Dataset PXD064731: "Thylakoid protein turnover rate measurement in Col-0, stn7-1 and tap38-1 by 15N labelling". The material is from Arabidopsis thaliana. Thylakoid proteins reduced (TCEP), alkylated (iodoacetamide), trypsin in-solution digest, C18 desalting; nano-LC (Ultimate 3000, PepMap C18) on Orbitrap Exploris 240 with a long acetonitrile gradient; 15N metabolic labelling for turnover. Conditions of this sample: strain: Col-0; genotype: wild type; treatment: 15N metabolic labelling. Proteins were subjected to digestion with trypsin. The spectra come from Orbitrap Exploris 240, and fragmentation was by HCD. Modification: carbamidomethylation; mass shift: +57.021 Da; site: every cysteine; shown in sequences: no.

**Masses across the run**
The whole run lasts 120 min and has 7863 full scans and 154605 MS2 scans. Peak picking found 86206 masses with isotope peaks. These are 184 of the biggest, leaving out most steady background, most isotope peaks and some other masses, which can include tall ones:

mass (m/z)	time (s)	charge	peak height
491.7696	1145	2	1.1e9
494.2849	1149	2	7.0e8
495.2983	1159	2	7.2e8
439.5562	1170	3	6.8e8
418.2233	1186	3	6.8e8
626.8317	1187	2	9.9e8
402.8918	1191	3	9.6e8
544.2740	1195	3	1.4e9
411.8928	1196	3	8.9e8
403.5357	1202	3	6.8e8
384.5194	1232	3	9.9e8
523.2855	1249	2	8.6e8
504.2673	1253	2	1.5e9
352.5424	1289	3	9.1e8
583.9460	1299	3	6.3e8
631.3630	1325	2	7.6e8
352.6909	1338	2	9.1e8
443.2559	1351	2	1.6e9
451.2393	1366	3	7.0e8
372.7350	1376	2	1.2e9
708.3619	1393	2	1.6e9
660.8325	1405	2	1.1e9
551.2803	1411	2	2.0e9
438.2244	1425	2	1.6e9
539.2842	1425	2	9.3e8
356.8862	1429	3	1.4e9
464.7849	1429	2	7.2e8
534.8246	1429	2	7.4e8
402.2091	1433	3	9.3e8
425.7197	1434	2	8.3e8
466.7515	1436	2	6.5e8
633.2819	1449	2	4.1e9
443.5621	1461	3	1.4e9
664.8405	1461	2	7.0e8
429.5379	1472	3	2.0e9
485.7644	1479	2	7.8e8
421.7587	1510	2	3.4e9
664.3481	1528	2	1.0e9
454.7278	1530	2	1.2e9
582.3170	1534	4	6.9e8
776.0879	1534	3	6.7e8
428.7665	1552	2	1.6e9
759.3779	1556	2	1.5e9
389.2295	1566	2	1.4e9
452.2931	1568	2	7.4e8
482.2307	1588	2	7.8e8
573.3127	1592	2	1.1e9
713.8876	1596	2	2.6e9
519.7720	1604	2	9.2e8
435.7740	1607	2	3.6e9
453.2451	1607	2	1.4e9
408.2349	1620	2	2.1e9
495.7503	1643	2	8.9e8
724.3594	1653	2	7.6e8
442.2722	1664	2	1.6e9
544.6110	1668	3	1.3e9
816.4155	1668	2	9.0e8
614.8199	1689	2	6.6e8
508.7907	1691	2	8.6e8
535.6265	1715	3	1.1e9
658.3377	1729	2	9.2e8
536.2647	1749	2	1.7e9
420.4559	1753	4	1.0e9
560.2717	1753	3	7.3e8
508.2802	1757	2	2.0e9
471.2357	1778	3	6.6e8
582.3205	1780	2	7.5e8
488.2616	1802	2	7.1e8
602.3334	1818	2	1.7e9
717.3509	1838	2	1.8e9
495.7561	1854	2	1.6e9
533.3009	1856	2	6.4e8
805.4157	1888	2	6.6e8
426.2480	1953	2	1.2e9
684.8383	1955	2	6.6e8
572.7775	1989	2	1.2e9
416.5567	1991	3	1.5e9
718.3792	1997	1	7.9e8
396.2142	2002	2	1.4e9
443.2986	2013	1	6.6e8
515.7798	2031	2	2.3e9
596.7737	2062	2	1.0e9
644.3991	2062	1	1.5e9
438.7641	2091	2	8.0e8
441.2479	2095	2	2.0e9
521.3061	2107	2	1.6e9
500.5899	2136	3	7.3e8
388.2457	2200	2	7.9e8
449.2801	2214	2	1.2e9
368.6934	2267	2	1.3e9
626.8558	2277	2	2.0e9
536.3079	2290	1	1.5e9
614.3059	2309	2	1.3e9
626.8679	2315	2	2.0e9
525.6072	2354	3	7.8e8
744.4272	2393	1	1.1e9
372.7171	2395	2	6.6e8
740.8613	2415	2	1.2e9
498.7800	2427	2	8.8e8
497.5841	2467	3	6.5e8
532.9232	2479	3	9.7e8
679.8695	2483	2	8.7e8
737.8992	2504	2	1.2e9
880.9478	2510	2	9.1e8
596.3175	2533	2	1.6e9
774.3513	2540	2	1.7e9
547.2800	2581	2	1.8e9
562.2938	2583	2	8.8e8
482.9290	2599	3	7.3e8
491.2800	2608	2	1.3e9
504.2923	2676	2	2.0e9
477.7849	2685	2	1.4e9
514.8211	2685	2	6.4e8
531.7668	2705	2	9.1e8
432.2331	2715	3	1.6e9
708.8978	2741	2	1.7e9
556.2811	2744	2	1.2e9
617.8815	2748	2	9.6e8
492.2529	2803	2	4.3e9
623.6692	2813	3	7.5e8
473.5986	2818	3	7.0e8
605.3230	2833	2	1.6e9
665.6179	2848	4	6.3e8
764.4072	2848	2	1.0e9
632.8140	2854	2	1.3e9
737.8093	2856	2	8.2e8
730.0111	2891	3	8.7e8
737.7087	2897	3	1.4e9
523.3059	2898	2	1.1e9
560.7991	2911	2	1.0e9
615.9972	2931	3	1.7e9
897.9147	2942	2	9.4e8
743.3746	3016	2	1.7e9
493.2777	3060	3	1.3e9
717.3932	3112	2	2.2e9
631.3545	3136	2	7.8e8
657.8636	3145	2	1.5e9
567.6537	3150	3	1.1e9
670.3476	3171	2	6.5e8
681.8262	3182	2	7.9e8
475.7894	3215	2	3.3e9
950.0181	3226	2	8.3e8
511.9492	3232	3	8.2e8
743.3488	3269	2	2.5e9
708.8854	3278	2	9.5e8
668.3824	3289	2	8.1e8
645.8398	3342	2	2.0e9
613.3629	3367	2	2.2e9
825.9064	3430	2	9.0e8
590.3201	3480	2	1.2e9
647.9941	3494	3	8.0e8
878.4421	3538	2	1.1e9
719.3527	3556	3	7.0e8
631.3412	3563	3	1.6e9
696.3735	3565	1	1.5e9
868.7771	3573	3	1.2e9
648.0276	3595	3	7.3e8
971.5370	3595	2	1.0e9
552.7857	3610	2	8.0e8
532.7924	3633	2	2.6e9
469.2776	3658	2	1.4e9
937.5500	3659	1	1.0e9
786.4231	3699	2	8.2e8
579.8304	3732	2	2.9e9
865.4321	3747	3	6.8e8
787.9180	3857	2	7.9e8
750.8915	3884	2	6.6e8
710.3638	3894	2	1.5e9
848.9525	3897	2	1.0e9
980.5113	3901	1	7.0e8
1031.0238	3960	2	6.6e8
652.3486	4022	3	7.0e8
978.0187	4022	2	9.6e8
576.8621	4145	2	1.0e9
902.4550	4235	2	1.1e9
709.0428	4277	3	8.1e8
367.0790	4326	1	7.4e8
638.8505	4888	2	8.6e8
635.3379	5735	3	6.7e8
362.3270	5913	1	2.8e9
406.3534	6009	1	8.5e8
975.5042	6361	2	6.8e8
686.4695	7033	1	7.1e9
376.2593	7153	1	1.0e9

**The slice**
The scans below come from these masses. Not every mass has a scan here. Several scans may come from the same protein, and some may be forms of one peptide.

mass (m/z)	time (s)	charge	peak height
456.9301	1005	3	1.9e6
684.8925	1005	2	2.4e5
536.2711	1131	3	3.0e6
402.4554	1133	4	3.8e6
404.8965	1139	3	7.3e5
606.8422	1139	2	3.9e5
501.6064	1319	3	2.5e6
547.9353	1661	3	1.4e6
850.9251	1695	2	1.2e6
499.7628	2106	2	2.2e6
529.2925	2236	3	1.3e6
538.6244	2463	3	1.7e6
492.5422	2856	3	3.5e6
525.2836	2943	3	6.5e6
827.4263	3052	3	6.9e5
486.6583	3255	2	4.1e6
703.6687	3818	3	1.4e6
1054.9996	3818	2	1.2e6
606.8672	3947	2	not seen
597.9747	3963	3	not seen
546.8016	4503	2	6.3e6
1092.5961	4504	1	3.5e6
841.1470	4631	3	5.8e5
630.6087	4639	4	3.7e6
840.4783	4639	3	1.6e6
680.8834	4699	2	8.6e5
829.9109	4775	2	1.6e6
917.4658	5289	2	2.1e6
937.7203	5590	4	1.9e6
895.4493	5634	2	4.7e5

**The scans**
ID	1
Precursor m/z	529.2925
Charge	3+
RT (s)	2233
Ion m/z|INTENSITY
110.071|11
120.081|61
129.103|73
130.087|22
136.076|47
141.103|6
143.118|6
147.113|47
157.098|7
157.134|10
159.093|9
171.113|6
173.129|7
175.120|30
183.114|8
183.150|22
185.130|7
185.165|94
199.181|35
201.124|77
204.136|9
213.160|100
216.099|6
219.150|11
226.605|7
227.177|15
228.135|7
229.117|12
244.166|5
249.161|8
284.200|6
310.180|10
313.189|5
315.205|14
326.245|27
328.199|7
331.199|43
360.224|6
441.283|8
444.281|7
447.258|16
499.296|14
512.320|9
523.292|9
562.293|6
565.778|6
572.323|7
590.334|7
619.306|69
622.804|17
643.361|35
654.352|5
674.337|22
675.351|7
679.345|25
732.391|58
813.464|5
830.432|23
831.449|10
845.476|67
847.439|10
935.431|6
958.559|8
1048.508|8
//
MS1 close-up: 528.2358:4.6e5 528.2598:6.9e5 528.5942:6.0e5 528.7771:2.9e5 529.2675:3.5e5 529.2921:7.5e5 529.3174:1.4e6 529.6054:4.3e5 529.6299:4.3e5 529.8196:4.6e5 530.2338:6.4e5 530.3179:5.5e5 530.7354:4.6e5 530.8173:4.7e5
Call: KQAIMAIGVDDIPSK, 99%
Source protein: D-3-phosphoglycerate dehydrogenase 1, chloroplastic (PGDH1, O49485)
Peak assignments: {"147.113": "y1+", "331.199": "y3+", "444.281": "y4+", "674.337": "y6+", "830.432": "y8+", "328.199": "b3+", "441.283": "b4+", "572.323": "b5+", "643.361": "b6+", "813.464": "b8+", "129.103": "y1-H2O+", "130.087": "y1-NH3+", "313.189": "y3-H2O+", "157.098": "y3-H2O++", "120.081": "b2-H2O++", "523.292": "precursor-H2O+++"}

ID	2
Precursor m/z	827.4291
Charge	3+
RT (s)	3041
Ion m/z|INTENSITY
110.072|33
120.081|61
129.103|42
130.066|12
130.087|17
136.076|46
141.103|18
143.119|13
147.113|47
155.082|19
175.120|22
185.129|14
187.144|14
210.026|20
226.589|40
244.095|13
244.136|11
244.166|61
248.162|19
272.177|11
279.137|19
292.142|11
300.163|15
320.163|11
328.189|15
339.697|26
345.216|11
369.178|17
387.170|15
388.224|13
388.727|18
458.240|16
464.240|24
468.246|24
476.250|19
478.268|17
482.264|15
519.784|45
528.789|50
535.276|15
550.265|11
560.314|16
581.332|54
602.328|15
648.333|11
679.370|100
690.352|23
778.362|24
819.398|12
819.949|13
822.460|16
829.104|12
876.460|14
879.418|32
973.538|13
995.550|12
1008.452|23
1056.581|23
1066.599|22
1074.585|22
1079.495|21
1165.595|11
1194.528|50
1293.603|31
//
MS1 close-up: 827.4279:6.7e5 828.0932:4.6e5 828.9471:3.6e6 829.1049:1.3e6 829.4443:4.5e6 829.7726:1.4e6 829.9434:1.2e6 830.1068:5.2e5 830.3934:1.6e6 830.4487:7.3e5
Call: IPAEAVPPPTTIVDAETNEASETK, 90%
Source protein: Membrane protein YjcL (C24_LOCUS25337, A0A5S9YE24)
Peak assignments: {"147.113": "y1+", "248.162": "y2+", "464.240": "y4+", "535.276": "y5+", "778.362": "y7+", "879.418": "y8+", "1008.452": "y9+", "1079.495": "y10+", "1194.528": "y11+", "1293.603": "y12+", "482.264": "b5+", "581.332": "b6+", "973.538": "b10+", "1074.585": "b11+", "129.103": "y1-H2O+", "130.087": "y1-NH3+", "1056.581": "b11-H2O+", "328.189": "int. IVD", "369.178": "int. PAEA", "468.246": "int. PAEAV"}

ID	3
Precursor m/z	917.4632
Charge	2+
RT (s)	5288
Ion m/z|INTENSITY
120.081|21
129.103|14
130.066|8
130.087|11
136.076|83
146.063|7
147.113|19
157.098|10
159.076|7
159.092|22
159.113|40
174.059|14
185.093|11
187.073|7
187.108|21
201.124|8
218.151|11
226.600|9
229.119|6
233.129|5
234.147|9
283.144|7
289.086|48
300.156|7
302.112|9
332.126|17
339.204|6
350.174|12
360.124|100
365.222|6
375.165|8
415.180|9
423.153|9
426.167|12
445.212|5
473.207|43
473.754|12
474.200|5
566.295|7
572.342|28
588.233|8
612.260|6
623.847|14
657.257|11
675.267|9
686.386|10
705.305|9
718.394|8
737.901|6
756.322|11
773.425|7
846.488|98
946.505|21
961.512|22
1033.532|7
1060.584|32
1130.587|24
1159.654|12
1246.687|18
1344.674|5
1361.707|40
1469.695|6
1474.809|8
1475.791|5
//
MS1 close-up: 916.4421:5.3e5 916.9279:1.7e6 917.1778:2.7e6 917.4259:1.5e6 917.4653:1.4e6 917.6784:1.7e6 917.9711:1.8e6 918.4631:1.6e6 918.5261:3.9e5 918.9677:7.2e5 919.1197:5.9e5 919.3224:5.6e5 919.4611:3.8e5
Call: [+42.0106]-MDAIDSVVDPLRDFAK, 99%
Source protein: Protein transport protein Sec61 subunit gamma-1 (SEC61G1, P0DI74)
Peak assignments: {"147.113": "y1+", "218.151": "y2+", "365.222": "y3+", "846.488": "y7+", "961.512": "y8+", "1060.584": "y9+", "1159.654": "y10+", "1246.687": "y11+", "623.847": "y11++", "1361.707": "y12+", "1474.809": "y13+", "737.901": "y13++", "773.425": "y14++", "174.059": "b1+", "289.086": "b2+", "360.124": "b3+", "473.207": "b4+", "588.233": "b5+", "675.267": "b6+", "1469.695": "b13+", "129.103": "y1-H2O+", "130.087": "y1-NH3+", "201.124": "y2-NH3+", "1344.674": "y12-NH3+", "657.257": "b6-H2O+", "756.322": "b7-H2O+", "146.063": "a1+", "332.126": "a3+", "445.212": "a4+", "159.076": "int. DA-CO", "187.073": "int. DA", "229.119": "int. ID", "300.156": "int. DAI", "120.081": "immonium F"}
Probably co-isolated: SVYFDLEDLGNTTGQWDVYGSDAPSPYNPLQSK, 4+, precursor 916.68. Ions: b2+ 187.108, y2+ 234.147, b3+ 350.174, y5+ 572.342, y6+ 686.386, y8+ 946.505, y9+ 1033.532, y10+ 1130.587

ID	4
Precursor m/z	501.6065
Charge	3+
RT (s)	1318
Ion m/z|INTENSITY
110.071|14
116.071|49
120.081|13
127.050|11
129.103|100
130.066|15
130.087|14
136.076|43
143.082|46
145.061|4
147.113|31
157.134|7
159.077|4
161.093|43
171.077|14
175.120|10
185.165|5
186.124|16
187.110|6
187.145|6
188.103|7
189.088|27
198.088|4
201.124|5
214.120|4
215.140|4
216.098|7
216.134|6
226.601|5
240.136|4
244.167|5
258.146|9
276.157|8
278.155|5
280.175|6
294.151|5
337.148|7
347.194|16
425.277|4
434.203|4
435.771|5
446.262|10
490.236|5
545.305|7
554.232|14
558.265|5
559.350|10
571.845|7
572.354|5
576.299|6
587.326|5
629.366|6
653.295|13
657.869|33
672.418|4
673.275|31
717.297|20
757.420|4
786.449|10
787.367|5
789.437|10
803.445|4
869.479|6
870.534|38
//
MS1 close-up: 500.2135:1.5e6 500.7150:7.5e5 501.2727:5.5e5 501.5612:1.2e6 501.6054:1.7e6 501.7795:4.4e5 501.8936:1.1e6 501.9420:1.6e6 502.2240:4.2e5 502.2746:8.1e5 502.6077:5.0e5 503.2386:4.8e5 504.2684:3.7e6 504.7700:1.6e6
Call: STGDGSKPTILVAEK, 99%
Source protein: D-3-phosphoglycerate dehydrogenase 1, chloroplastic (PGDH1, O49485)
Peak assignments: {"147.113": "y1+", "276.157": "y2+", "347.194": "y3+", "446.262": "y4+", "559.350": "y5+", "280.175": "y5++", "870.534": "y8+", "435.771": "y8++", "571.845": "y11++", "657.869": "y13++", "189.088": "b2+", "129.103": "y1-H2O+", "130.087": "y1-NH3+", "258.146": "y2-H2O+", "171.077": "b2-H2O+", "161.093": "a2+", "425.277": "int. PTIL"}

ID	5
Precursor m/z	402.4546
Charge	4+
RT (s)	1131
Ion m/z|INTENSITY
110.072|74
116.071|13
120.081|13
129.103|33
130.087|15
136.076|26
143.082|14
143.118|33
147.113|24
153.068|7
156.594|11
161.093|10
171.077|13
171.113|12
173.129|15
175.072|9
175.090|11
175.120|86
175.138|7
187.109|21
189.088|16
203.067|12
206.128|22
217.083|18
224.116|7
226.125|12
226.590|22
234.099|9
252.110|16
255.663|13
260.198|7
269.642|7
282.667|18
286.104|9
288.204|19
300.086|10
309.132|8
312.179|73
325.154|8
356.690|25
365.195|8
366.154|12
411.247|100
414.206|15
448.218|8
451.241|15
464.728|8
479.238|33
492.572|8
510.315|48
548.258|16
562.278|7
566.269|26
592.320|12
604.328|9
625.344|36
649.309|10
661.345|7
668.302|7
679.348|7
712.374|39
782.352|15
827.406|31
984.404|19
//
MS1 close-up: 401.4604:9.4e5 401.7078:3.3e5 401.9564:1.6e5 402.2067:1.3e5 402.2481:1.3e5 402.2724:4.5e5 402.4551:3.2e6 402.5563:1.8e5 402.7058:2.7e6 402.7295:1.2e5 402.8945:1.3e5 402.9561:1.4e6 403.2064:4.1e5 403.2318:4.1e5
Call: IGGHGGLSTDSDVVHR, 99%
Source protein: Endoplasmin homolog (HSP90-7, Q9STX5)
Peak assignments: {"175.120": "y1+", "312.179": "y2+", "156.594": "y2++", "411.247": "y3+", "206.128": "y3++", "510.315": "y4+", "255.663": "y4++", "625.344": "y5+", "712.374": "y6+", "356.690": "y6++", "827.406": "y7+", "414.206": "y7++", "464.728": "y8++", "171.113": "b2+", "365.195": "b4+", "479.238": "b6+", "592.320": "b7+", "679.348": "b8+", "448.218": "b10++", "661.345": "b8-H2O+", "143.118": "a2+", "451.241": "a6+", "161.093": "int. ST-CO", "171.077": "int. ST-H2O", "175.072": "int. DS-CO", "189.088": "int. ST", "203.067": "int. DS", "217.083": "int. TD", "252.110": "int. GGH", "309.132": "int. GGHG", "110.072": "immonium H"}

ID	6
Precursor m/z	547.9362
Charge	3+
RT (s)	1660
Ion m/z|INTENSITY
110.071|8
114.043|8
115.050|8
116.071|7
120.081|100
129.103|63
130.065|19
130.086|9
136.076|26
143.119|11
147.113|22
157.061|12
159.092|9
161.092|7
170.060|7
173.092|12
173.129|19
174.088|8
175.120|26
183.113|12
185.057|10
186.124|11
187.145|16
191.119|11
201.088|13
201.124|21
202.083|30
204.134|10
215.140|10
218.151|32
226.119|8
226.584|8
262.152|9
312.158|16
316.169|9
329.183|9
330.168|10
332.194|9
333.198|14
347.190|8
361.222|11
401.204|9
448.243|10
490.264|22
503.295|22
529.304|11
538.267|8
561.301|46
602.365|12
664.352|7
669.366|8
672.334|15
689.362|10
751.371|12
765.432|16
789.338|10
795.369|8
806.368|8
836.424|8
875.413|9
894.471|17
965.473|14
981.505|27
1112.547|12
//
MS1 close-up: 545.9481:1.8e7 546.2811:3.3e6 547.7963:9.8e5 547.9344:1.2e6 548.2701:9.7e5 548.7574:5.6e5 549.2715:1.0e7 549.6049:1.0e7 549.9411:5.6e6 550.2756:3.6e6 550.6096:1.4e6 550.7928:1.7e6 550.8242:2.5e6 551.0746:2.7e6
Call: SNAEKFEFQAEVSR, 99%
Source protein: Endoplasmin homolog (HSP90-7, Q9STX5)
Peak assignments: {"175.120": "y1+", "262.152": "y2+", "361.222": "y3+", "490.264": "y4+", "561.301": "y5+", "689.362": "y6+", "836.424": "y7+", "965.473": "y8+", "1112.547": "y9+", "202.083": "b2+", "806.368": "b7+", "672.334": "y6-NH3+", "185.057": "b2-NH3+", "789.338": "b7-NH3+", "174.088": "a2+", "329.183": "int. AEK", "120.081": "immonium F"}

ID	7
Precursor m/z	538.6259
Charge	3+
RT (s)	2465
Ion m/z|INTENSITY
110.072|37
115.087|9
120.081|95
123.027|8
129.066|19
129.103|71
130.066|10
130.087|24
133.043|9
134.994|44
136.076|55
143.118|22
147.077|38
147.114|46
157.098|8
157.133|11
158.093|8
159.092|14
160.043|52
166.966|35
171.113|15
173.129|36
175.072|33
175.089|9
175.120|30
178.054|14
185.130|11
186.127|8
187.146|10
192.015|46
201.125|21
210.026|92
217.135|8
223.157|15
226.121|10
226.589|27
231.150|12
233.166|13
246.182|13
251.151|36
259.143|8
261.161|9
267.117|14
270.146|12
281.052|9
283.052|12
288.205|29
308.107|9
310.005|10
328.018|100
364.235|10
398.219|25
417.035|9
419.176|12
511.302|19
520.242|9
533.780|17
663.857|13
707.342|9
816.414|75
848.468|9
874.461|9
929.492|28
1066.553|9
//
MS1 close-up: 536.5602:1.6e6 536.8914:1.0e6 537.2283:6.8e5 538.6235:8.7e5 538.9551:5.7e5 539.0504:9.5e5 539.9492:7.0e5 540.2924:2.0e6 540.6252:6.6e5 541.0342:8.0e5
Call: SSIFLHLPQESEVK, 99%
Source protein: Protein RAE1 (RAE1, Q38942)
Peak assignments: {"147.114": "y1+", "246.182": "y2+", "816.414": "y7+", "929.492": "y8+", "1066.553": "y9+", "533.780": "y9++", "663.857": "y11++", "175.072": "b2+", "129.103": "y1-H2O+", "130.087": "y1-NH3+", "270.146": "b3-H2O+", "147.077": "a2+", "364.235": "int. LHL", "398.219": "int. FLH", "511.302": "int. IFLH", "110.072": "immonium H", "120.081": "immonium F"}

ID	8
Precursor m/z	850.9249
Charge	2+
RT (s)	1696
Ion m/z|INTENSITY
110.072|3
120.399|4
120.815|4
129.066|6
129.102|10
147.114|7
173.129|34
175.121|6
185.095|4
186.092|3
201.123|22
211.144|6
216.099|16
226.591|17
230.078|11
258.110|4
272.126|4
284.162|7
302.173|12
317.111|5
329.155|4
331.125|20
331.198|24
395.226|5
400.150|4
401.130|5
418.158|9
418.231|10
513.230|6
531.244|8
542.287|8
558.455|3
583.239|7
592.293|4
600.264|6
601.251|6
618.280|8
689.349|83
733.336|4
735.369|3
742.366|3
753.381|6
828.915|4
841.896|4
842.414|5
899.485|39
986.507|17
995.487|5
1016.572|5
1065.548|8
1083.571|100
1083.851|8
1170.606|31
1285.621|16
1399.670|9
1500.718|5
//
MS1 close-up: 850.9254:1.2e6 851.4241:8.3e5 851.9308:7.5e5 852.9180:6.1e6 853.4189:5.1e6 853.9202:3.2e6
Call: SLTNDSPSPLPSSSPSK, 99%
Source protein: Probable NAD(P)H dehydrogenase subunit CRR3, chloroplastic (CRR3, Q9ZVE7)
Peak assignments: {"147.114": "y1+", "331.198": "y3+", "418.231": "y4+", "592.293": "y6+", "689.349": "y7+", "899.485": "y9+", "986.507": "y10+", "1083.571": "y11+", "542.287": "y11++", "1170.606": "y12+", "1285.621": "y13+", "1399.670": "y14+", "1500.718": "y15+", "201.123": "b2+", "302.173": "b3+", "531.244": "b5+", "618.280": "b6+", "129.102": "y1-H2O+", "1065.548": "y11-H2O+", "284.162": "b3-H2O+", "513.230": "b5-H2O+", "600.264": "b6-H2O+", "601.251": "b6-NH3+", "995.487": "b10-NH3+", "173.129": "a2+", "842.414": "precursor-NH3++", "185.095": "int. SP", "211.144": "int. PL", "216.099": "int. TN", "230.078": "int. ND", "272.126": "int. SPS", "317.111": "int. NDS", "331.125": "int. TND", "418.158": "int. TNDS"}

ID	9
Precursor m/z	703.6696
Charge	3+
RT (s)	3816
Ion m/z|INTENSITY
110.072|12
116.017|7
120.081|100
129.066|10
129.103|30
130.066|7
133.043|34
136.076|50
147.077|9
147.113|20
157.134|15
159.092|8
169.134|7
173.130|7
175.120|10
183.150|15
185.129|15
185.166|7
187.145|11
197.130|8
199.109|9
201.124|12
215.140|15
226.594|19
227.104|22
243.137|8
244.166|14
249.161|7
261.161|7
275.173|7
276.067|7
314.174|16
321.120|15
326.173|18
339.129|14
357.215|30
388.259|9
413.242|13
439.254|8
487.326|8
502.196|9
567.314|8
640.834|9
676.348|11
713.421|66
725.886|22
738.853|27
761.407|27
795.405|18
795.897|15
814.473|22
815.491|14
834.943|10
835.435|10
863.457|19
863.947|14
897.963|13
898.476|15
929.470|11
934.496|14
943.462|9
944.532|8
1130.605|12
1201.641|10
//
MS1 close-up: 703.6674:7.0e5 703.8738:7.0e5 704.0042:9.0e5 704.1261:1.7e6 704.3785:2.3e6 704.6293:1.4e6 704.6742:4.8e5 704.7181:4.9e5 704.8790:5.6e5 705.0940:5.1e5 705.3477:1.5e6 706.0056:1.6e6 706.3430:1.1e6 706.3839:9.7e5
Call: [-17.0265]-QASSYICDAGEELAELNKK, 90%
Source protein: Zeta-carotene desaturase, chloroplastic/chromoplastic (ZDS1, Q38893)
Peak assignments: {"147.113": "y1+", "815.491": "y7+", "944.532": "y8+", "1130.605": "y10+", "1201.641": "y11+", "738.853": "y13++", "129.103": "y1-H2O+", "339.129": "b4-H2O+", "502.196": "b5-H2O+", "133.043": "immonium C(cam)", "136.076": "immonium Y"}

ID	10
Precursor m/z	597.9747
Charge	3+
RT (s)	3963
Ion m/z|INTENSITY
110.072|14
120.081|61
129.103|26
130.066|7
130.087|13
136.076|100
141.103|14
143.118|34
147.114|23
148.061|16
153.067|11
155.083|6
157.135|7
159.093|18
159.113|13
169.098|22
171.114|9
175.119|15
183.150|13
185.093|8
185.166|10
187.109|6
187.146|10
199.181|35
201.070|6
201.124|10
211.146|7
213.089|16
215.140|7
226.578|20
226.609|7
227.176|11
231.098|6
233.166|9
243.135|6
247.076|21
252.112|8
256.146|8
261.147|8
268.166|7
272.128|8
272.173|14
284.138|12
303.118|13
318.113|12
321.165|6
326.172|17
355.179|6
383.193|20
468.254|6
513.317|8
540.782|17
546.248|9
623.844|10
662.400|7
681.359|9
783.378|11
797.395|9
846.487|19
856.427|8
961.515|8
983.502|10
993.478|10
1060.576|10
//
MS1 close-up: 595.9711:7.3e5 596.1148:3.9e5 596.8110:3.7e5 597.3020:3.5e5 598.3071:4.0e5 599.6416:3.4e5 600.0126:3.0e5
Compared with scan 3, the neutral mass is about 42.01 Da lighter. The peaks in common include scan 3's y1+, y7+, y8+, y9+ and y11++. Shifted by that mass: scan 3's b2+ to 247.076, b3+ to 318.113.
Call: MDAIDSVVDPLRDFAK, 99%
Source protein: Protein transport protein Sec61 subunit gamma-1 (SEC61G1, P0DI74)
Peak assignments: {"147.114": "y1+", "846.487": "y7+", "961.515": "y8+", "1060.576": "y9+", "623.844": "y11++", "681.359": "y12++", "247.076": "b2+", "318.113": "b3+", "129.103": "y1-H2O+", "130.087": "y1-NH3+", "201.124": "y2-NH3+", "326.172": "int. DPL", "120.081": "immonium F"}

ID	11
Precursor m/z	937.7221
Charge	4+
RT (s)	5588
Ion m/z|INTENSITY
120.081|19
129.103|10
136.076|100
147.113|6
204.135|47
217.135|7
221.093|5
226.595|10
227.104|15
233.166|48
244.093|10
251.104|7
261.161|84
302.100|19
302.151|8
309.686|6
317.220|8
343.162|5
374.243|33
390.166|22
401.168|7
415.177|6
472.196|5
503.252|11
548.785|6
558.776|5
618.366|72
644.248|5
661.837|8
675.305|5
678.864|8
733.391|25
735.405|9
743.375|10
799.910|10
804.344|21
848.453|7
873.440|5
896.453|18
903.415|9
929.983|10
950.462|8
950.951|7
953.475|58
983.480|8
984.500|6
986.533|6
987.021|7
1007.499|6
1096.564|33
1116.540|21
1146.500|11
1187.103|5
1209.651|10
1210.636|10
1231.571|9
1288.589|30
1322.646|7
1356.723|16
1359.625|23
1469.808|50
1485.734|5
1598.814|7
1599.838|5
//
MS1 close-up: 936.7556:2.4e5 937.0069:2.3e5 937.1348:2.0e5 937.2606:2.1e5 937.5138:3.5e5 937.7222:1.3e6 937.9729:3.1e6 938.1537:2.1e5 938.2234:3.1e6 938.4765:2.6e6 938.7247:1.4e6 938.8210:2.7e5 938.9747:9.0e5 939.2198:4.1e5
Call: unidentified

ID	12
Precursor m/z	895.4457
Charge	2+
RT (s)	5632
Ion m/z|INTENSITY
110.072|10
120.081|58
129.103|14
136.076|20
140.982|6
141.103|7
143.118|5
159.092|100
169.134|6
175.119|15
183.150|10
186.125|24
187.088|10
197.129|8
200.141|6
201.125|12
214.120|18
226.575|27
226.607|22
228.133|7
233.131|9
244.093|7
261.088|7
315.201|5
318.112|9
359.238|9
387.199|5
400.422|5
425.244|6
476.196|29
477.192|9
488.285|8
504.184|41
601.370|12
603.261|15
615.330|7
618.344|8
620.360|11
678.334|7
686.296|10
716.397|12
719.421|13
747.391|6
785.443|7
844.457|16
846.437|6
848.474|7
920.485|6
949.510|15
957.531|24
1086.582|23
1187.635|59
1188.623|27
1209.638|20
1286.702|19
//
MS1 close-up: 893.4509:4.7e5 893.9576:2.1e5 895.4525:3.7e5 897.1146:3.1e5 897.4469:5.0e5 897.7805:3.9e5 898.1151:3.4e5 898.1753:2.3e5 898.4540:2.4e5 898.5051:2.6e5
Call: YN[-17.0265]GWVTELQDIELAR, 70%; or none of these, 30%
Source protein: Zeta-carotene desaturase, chloroplastic/chromoplastic (ZDS1, Q38893), if the peptide is right
Peak assignments: {"175.119": "y1+", "359.238": "y3+", "488.285": "y4+", "601.370": "y5+", "716.397": "y6+", "844.457": "y7+", "957.531": "y8+", "1086.582": "y9+", "1187.635": "y10+", "1286.702": "y11+", "261.088": "b2+", "318.112": "b3+", "504.184": "b4+", "603.261": "b5+", "686.296": "b6-H2O+", "476.196": "a4+", "201.125": "int. VT", "244.093": "int. QD", "136.076": "immonium Y", "159.092": "immonium W"}

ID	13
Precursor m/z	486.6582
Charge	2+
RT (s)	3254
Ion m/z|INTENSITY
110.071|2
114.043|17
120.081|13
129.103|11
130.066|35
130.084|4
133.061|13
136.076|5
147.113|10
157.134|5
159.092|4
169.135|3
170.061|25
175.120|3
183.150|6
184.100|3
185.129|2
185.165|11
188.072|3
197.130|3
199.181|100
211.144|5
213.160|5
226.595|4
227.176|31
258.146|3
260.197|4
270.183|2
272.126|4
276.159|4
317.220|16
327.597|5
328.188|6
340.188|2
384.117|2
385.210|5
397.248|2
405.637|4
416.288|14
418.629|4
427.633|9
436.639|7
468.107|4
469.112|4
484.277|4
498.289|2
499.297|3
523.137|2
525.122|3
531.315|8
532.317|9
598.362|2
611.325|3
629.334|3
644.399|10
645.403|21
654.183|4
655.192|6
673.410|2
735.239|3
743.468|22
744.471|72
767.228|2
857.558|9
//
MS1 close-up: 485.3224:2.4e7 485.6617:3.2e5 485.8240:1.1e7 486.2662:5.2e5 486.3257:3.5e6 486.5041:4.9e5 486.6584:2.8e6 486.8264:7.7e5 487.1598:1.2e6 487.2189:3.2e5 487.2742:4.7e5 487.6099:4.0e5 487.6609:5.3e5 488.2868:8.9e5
Call: none found
Seems to contain ions of: LIVLDVGLK, 2+, precursor 485.32. Ions: y1+ 147.113, b2+ 227.176, y2+ 260.197, y3+ 317.220, y4+ 416.288, y5+ 531.315, y6+ 644.399, y7+ 743.468

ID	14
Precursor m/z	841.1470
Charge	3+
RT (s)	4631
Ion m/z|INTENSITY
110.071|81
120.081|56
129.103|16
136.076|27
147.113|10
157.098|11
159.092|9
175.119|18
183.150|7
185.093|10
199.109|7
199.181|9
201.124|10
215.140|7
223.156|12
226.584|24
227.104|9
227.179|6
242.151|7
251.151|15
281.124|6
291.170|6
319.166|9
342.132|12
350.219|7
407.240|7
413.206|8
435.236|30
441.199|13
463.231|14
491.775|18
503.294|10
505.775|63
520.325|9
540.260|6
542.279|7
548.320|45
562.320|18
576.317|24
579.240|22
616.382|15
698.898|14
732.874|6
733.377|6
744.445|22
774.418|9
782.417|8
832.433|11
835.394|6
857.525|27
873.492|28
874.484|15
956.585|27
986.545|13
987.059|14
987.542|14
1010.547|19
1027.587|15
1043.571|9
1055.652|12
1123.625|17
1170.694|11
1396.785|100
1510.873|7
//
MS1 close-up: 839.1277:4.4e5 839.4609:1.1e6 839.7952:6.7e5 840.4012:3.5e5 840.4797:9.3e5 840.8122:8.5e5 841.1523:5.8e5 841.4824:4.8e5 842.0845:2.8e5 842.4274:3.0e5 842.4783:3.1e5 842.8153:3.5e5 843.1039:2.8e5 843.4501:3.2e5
Call: SPLHIPEVHIPEDVVLQLASGLR as its M+2 isotope, 99%
Source protein: Reticulon-like protein B3 (RTNLB3, Q9SH59)
Peak assignments: {"175.119": "y1+", "503.294": "y5+", "616.382": "y6+", "744.445": "y7+", "857.525": "y8+", "956.585": "y9+", "1055.652": "y10+", "1170.694": "y11+", "1396.785": "y13+", "698.898": "y13++", "986.545": "y18++", "185.093": "b2+", "435.236": "b4+", "548.320": "b5+", "774.418": "b7+", "873.492": "b8+", "1010.547": "b9+", "505.775": "b9++", "1123.625": "b10+", "562.320": "b10++", "732.874": "b13++", "782.417": "b14++", "157.098": "a2+", "407.240": "a4+", "520.325": "a5+", "199.109": "int. PE-CO", "223.156": "int. LH-CO", "227.104": "int. PE", "242.151": "int. LQ", "251.151": "int. LH", "342.132": "int. PED", "350.219": "int. VHI", "441.199": "int. PEDV", "463.231": "int. PEVH", "576.317": "int. PEVHI", "110.071": "immonium H", "733.377": "b13++ M+1"}

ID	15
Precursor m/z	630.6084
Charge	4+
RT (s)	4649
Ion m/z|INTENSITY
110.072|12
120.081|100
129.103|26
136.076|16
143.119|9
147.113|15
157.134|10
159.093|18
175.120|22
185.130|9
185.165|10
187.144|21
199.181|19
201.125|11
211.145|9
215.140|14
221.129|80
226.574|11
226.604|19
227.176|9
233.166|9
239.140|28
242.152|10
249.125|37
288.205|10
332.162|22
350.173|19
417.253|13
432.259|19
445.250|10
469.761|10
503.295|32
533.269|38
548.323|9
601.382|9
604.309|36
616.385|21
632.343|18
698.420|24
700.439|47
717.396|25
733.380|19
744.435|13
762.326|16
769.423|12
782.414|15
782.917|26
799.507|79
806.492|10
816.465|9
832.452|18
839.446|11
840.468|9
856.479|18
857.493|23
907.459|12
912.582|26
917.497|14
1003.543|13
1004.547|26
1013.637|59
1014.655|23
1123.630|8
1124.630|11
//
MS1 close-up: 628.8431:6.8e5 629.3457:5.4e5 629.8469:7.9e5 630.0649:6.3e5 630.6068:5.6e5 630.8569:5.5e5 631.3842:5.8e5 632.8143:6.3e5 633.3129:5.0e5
Call: SPLHIPEVHIPEDVVLQLASGLR, 90%
Source protein: Reticulon-like protein B3 (RTNLB3, Q9SH59)
Peak assignments: {"175.120": "y1+", "288.205": "y2+", "432.259": "y4+", "503.295": "y5+", "616.385": "y6+", "744.435": "y7+", "548.323": "b5+", "1123.630": "b10+", "782.414": "b14++", "110.072": "immonium H", "782.917": "b14++ M+1", "1124.630": "b10+ M+1"}
Probably co-isolated: TFTIVADILLR, 2+, precursor 631.38. Ions: b2+ 249.125, b3+ 350.173, y6+ 700.439, y7+ 799.507, y9+ 1013.637

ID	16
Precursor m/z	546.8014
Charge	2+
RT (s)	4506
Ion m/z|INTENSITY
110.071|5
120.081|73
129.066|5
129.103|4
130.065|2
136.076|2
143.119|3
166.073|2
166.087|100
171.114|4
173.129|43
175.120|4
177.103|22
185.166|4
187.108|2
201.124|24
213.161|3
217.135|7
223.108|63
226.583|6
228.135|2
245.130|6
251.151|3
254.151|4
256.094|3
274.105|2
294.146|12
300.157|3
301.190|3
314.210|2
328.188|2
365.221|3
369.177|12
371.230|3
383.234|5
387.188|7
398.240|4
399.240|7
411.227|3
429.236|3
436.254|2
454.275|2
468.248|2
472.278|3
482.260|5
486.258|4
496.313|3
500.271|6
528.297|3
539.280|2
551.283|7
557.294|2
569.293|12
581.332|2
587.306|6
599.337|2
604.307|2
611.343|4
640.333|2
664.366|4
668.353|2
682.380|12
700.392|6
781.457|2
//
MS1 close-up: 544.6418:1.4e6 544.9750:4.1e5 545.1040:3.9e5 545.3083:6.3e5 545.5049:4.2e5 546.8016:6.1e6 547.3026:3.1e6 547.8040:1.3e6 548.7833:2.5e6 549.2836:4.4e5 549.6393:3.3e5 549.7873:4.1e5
Call: GIVPDSITYK, 90%
Source protein: Pentatricopeptide repeat-containing protein At4g19440, chloroplastic (At4g19440, Q940A6)
Peak assignments: {"411.227": "y3+", "611.343": "y5+", "171.114": "b2+", "482.260": "b5+", "569.293": "b6+", "682.380": "b7+", "129.103": "y1-H2O+", "551.283": "b6-H2O+", "664.366": "b7-H2O+", "143.119": "a2+", "136.076": "immonium Y"}

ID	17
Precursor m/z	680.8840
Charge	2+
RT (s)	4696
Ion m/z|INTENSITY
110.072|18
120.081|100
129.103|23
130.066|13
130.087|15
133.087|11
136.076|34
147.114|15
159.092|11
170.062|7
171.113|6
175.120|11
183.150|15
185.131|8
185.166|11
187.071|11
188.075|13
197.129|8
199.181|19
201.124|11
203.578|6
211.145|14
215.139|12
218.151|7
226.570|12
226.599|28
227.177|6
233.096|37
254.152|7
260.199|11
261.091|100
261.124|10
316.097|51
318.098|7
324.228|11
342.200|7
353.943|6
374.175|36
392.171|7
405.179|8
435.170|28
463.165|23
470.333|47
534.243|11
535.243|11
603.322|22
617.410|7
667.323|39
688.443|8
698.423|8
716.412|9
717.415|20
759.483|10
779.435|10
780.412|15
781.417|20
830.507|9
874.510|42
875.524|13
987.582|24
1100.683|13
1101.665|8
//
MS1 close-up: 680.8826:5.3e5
Call: MELIDAAFPLLK, 99%
Source protein: Malate dehydrogenase 1, cytoplasmic (MDH1, P93819)
Peak assignments: {"147.114": "y1+", "260.199": "y2+", "470.333": "y4+", "617.410": "y5+", "688.443": "y6+", "759.483": "y7+", "874.510": "y8+", "987.582": "y9+", "1100.683": "y10+", "261.091": "b2+", "374.175": "b3+", "129.103": "y1-H2O+", "130.087": "y1-NH3+", "233.096": "a2+", "183.150": "int. PL-CO", "187.071": "int. DA", "199.181": "int. LI-CO", "211.145": "int. PL", "227.177": "int. LI", "405.179": "int. DAAF", "120.081": "immonium F"}

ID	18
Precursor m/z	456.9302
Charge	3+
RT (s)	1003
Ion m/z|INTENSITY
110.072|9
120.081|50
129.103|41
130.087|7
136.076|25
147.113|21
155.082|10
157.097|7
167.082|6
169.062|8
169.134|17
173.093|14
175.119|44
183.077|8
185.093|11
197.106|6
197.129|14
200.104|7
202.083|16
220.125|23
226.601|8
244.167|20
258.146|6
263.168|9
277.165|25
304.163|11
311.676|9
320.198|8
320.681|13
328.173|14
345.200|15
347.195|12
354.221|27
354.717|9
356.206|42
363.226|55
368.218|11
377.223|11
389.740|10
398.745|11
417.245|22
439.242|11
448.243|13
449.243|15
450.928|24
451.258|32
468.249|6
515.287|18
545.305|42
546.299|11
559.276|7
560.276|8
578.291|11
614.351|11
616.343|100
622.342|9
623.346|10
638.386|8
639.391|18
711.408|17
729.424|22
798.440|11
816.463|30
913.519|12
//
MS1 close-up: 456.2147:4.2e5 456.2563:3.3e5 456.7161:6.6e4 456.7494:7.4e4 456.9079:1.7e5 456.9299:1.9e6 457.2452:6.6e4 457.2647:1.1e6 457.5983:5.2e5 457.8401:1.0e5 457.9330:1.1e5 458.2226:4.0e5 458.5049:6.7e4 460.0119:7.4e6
Call: RGNKPSIAQIER, 99%
Source protein: Probable NAD(P)H dehydrogenase subunit CRR3, chloroplastic (CRR3, Q9ZVE7)
Peak assignments: {"175.119": "y1+", "304.163": "y2+", "417.245": "y3+", "545.305": "y4+", "616.343": "y5+", "729.424": "y6+", "816.463": "y7+", "913.519": "y8+", "328.173": "b3+", "277.165": "b5++", "320.681": "b6++", "377.223": "b7++", "197.106": "b2-NH3+", "439.242": "b4-NH3+", "220.125": "b4-NH3++", "622.342": "b6-H2O+", "311.676": "b6-H2O++", "368.218": "b7-H2O++", "450.928": "precursor-H2O+++", "451.258": "precursor-NH3+++", "157.097": "int. PS-CO", "167.082": "int. PS-H2O", "185.093": "int. PS", "200.104": "int. AQ"}

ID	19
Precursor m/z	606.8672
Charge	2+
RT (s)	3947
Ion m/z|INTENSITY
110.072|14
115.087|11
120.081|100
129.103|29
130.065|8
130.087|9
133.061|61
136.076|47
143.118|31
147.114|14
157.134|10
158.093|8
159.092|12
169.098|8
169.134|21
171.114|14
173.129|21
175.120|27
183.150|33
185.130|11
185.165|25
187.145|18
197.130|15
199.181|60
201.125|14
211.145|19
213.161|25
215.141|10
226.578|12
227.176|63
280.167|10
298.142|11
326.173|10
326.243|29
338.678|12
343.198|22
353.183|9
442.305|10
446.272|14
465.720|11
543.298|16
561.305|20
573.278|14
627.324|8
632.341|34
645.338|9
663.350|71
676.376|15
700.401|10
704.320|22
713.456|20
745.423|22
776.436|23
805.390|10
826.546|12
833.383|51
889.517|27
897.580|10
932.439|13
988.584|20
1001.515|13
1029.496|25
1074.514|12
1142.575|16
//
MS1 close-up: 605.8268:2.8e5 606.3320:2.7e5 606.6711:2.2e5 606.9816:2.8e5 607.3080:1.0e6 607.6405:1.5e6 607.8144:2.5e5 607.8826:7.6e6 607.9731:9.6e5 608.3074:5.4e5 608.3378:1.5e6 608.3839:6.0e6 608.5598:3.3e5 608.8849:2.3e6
Call: N[+0.9840]SLALALSPVVK, 80%; or none of these, 20%
Source protein: Zeta-carotene desaturase, chloroplastic/chromoplastic (ZDS1, Q38893), if the peptide is right
Peak assignments: {"147.114": "y1+", "442.305": "y4+", "713.456": "y7+", "826.546": "y8+", "897.580": "y9+", "129.103": "y1-H2O+", "130.087": "y1-NH3+", "298.142": "b3-H2O+"}

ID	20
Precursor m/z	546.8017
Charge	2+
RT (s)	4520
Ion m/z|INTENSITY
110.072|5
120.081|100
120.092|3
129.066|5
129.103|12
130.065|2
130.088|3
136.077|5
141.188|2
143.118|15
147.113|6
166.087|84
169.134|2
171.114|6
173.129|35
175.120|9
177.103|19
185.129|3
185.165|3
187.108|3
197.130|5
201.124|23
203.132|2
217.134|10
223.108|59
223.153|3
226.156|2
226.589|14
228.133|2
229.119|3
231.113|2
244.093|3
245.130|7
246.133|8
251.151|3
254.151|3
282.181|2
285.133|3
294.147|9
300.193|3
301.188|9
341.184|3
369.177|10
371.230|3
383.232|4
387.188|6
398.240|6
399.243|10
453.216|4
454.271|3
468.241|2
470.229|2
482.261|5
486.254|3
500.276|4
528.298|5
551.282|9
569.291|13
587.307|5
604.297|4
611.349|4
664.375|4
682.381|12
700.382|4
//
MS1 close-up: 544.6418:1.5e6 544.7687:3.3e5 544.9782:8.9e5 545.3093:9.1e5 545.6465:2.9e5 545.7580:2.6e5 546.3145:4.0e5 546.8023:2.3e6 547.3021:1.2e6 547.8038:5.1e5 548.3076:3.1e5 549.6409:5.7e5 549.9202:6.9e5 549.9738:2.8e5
Same precursor as scan 16 and at about the same time. Shared peaks include scan 16's b2+, b5+, b6+, b7+ and y5+.
Call: GIVPDSITYK, 90%
Source protein: Pentatricopeptide repeat-containing protein At4g19440, chloroplastic (At4g19440, Q940A6)
Peak assignments: {"147.113": "y1+", "611.349": "y5+", "171.114": "b2+", "482.261": "b5+", "569.291": "b6+", "682.381": "b7+", "129.103": "y1-H2O+", "130.088": "y1-NH3+", "551.282": "b6-H2O+", "664.375": "b7-H2O+", "143.118": "a2+", "454.271": "a5+", "136.077": "immonium Y"}

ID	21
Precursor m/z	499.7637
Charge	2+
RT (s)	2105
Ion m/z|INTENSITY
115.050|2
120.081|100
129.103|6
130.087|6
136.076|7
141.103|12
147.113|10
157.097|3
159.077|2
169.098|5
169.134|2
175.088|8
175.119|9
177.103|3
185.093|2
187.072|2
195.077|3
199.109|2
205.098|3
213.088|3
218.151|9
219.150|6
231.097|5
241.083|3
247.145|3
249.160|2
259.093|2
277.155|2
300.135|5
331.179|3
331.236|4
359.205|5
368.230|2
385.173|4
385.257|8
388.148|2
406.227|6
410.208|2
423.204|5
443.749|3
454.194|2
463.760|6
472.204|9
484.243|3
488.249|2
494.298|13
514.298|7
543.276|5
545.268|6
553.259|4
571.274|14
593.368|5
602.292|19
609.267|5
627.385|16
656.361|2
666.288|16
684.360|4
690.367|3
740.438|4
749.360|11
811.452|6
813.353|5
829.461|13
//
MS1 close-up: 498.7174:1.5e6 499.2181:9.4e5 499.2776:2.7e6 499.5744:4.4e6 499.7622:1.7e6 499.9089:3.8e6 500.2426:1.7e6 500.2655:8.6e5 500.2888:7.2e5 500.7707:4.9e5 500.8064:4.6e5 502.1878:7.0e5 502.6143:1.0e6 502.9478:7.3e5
Call: EEFVYLAK, 99%
Source protein: 14-3-3-like protein GF14 phi (GRF4, P46077)
Peak assignments: {"147.113": "y1+", "218.151": "y2+", "331.236": "y3+", "494.298": "y4+", "593.368": "y5+", "740.438": "y6+", "259.093": "b2+", "129.103": "y1-H2O+", "130.087": "y1-NH3+", "241.083": "b2-H2O+", "388.148": "b3-H2O+", "231.097": "a2+", "410.208": "int. FVY", "120.081": "immonium F", "136.076": "immonium Y"}

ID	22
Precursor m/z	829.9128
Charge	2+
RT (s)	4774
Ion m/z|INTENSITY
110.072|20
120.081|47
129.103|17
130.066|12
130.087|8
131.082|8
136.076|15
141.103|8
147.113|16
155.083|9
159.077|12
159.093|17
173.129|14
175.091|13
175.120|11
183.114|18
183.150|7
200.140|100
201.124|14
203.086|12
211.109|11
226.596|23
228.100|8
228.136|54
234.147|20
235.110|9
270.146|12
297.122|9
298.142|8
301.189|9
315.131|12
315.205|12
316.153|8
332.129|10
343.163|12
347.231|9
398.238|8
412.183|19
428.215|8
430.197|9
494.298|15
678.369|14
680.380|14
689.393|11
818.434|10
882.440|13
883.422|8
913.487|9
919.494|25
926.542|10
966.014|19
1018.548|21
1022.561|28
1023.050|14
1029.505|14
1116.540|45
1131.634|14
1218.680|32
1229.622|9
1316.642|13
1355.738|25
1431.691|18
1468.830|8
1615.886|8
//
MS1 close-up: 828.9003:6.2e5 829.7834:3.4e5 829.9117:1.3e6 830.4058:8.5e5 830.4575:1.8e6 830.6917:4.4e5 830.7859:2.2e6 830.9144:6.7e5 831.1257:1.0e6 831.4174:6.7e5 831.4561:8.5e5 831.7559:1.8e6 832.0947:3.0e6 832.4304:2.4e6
Call: NLDSISFSDWFLSK, 99%
Source protein: Zeta-carotene desaturase, chloroplastic/chromoplastic (ZDS1, Q38893)
Peak assignments: {"147.113": "y1+", "234.147": "y2+", "347.231": "y3+", "494.298": "y4+", "680.380": "y5+", "882.440": "y7+", "1029.505": "y8+", "1116.540": "y9+", "1229.622": "y10+", "1316.642": "y11+", "1431.691": "y12+", "228.136": "b2+", "343.163": "b3+", "430.197": "b4+", "129.103": "y1-H2O+", "130.087": "y1-NH3+", "211.109": "b2-NH3+", "412.183": "b4-H2O+", "200.140": "a2+", "173.129": "int. SI-CO", "183.114": "int. SI-H2O", "201.124": "int. SI", "235.110": "int. SF", "298.142": "int. LDS-H2O", "316.153": "int. LDS", "120.081": "immonium F", "159.093": "immonium W"}
Probably co-isolated: GTSSILSEVFLHSLVTEQSLVSR, 3+, precursor 830.45. Ions: b2+ 159.077, y1+ 175.120, y6+ 689.393, y8+ 919.494, y11+ 1218.680, y12+ 1355.738, y14+ 1615.886

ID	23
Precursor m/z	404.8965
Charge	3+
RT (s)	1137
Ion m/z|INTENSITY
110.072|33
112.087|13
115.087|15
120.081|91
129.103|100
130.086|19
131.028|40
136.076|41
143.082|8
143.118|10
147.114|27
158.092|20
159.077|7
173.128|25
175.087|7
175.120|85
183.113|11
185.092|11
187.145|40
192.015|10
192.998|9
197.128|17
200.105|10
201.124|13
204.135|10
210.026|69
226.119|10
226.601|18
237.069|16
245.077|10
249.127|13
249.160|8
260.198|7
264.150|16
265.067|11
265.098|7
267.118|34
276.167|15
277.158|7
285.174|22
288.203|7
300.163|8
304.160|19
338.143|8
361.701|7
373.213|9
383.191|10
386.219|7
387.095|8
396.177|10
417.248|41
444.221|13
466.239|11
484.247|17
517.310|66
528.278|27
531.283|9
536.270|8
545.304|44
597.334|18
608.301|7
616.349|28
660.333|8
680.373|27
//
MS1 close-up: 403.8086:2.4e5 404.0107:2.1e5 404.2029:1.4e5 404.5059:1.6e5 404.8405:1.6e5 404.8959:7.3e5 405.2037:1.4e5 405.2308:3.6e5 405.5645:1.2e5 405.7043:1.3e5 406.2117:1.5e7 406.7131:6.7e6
Relative to scan 18, the neutral mass is about 156.10 Da lighter. The peaks in common include scan 18's y1+, y2+, y3+, y4+ and y5+.
Call: GNKPSIAQIER, 99%
Source protein: Probable NAD(P)H dehydrogenase subunit CRR3, chloroplastic (CRR3, Q9ZVE7)
Peak assignments: {"175.120": "y1+", "304.160": "y2+", "417.248": "y3+", "545.304": "y4+", "616.349": "y5+", "300.163": "b3+", "484.247": "b5+", "597.334": "b6+", "158.092": "y1-NH3+", "528.278": "y4-NH3+", "264.150": "y4-H2O++", "466.239": "b5-H2O+", "112.087": "immonium R-NH3"}

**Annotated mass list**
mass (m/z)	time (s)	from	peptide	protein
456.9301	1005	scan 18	RGNKPSIAQIER	CRR3
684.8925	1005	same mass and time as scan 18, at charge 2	RGNKPSIAQIER	CRR3
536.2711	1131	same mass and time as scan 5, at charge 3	IGGHGGLSTDSDVVHR	HSP90-7
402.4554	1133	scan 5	IGGHGGLSTDSDVVHR	HSP90-7
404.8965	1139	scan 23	GNKPSIAQIER	CRR3
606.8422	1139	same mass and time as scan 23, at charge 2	GNKPSIAQIER	CRR3
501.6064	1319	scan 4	STGDGSKPTILVAEK	PGDH1
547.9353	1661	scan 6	SNAEKFEFQAEVSR	HSP90-7
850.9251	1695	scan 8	SLTNDSPSPLPSSSPSK	CRR3
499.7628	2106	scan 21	EEFVYLAK	GRF4
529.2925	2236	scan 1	KQAIMAIGVDDIPSK	PGDH1
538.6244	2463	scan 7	SSIFLHLPQESEVK	RAE1
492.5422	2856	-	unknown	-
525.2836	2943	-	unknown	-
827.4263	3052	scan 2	IPAEAVPPPTTIVDAETNEASETK	Membrane protein YjcL (A0A5S9YE24)
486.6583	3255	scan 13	unknown	-
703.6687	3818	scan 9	[-17.0265]-QASSYICDAGEELAELNKK	ZDS1
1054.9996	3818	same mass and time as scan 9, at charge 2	[-17.0265]-QASSYICDAGEELAELNKK	ZDS1
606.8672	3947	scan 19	N[+0.9840]SLALALSPVVK (uncertain)	ZDS1, if the peptide is right
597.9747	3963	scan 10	MDAIDSVVDPLRDFAK	SEC61G1
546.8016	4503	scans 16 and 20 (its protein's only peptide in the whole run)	GIVPDSITYK	At4g19440 (rests on one peptide)
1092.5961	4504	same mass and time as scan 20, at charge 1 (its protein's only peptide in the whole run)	GIVPDSITYK	At4g19440 (rests on one peptide)
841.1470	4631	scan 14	SPLHIPEVHIPEDVVLQLASGLR as its M+2 isotope	RTNLB3
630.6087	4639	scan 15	SPLHIPEVHIPEDVVLQLASGLR	RTNLB3
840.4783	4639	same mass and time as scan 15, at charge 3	SPLHIPEVHIPEDVVLQLASGLR	RTNLB3
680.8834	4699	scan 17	MELIDAAFPLLK	MDH1
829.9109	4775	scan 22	NLDSISFSDWFLSK	ZDS1
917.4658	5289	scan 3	[+42.0106]-MDAIDSVVDPLRDFAK	SEC61G1
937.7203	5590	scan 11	unknown	-
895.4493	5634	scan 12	YN[-17.0265]GWVTELQDIELAR (uncertain)	ZDS1, if the peptide is right

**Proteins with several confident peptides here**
- Scans 1 and 4: 2 peptides of D-3-phosphoglycerate dehydrogenase 1, chloroplastic (PGDH1, O49485). These scans cover residues 55-69 and 569-583 of its 603 residues.
- Scans 5 and 6: 2 peptides of Endoplasmin homolog (HSP90-7, Q9STX5). These scans cover residues 47-62 and 74-87 of its 823 residues.
- Scans 8, 18 and 23: 3 peptides of Probable NAD(P)H dehydrogenase subunit CRR3, chloroplastic (CRR3, Q9ZVE7). These scans cover residues 20-36 and 65-76 of its 174 residues.
- Scans 9 and 22: 2 peptides of Zeta-carotene desaturase, chloroplastic/chromoplastic (ZDS1, Q38893). These scans cover residues 207-220 and 525-543 of its 558 residues. Scans 12 and 19 may belong here too.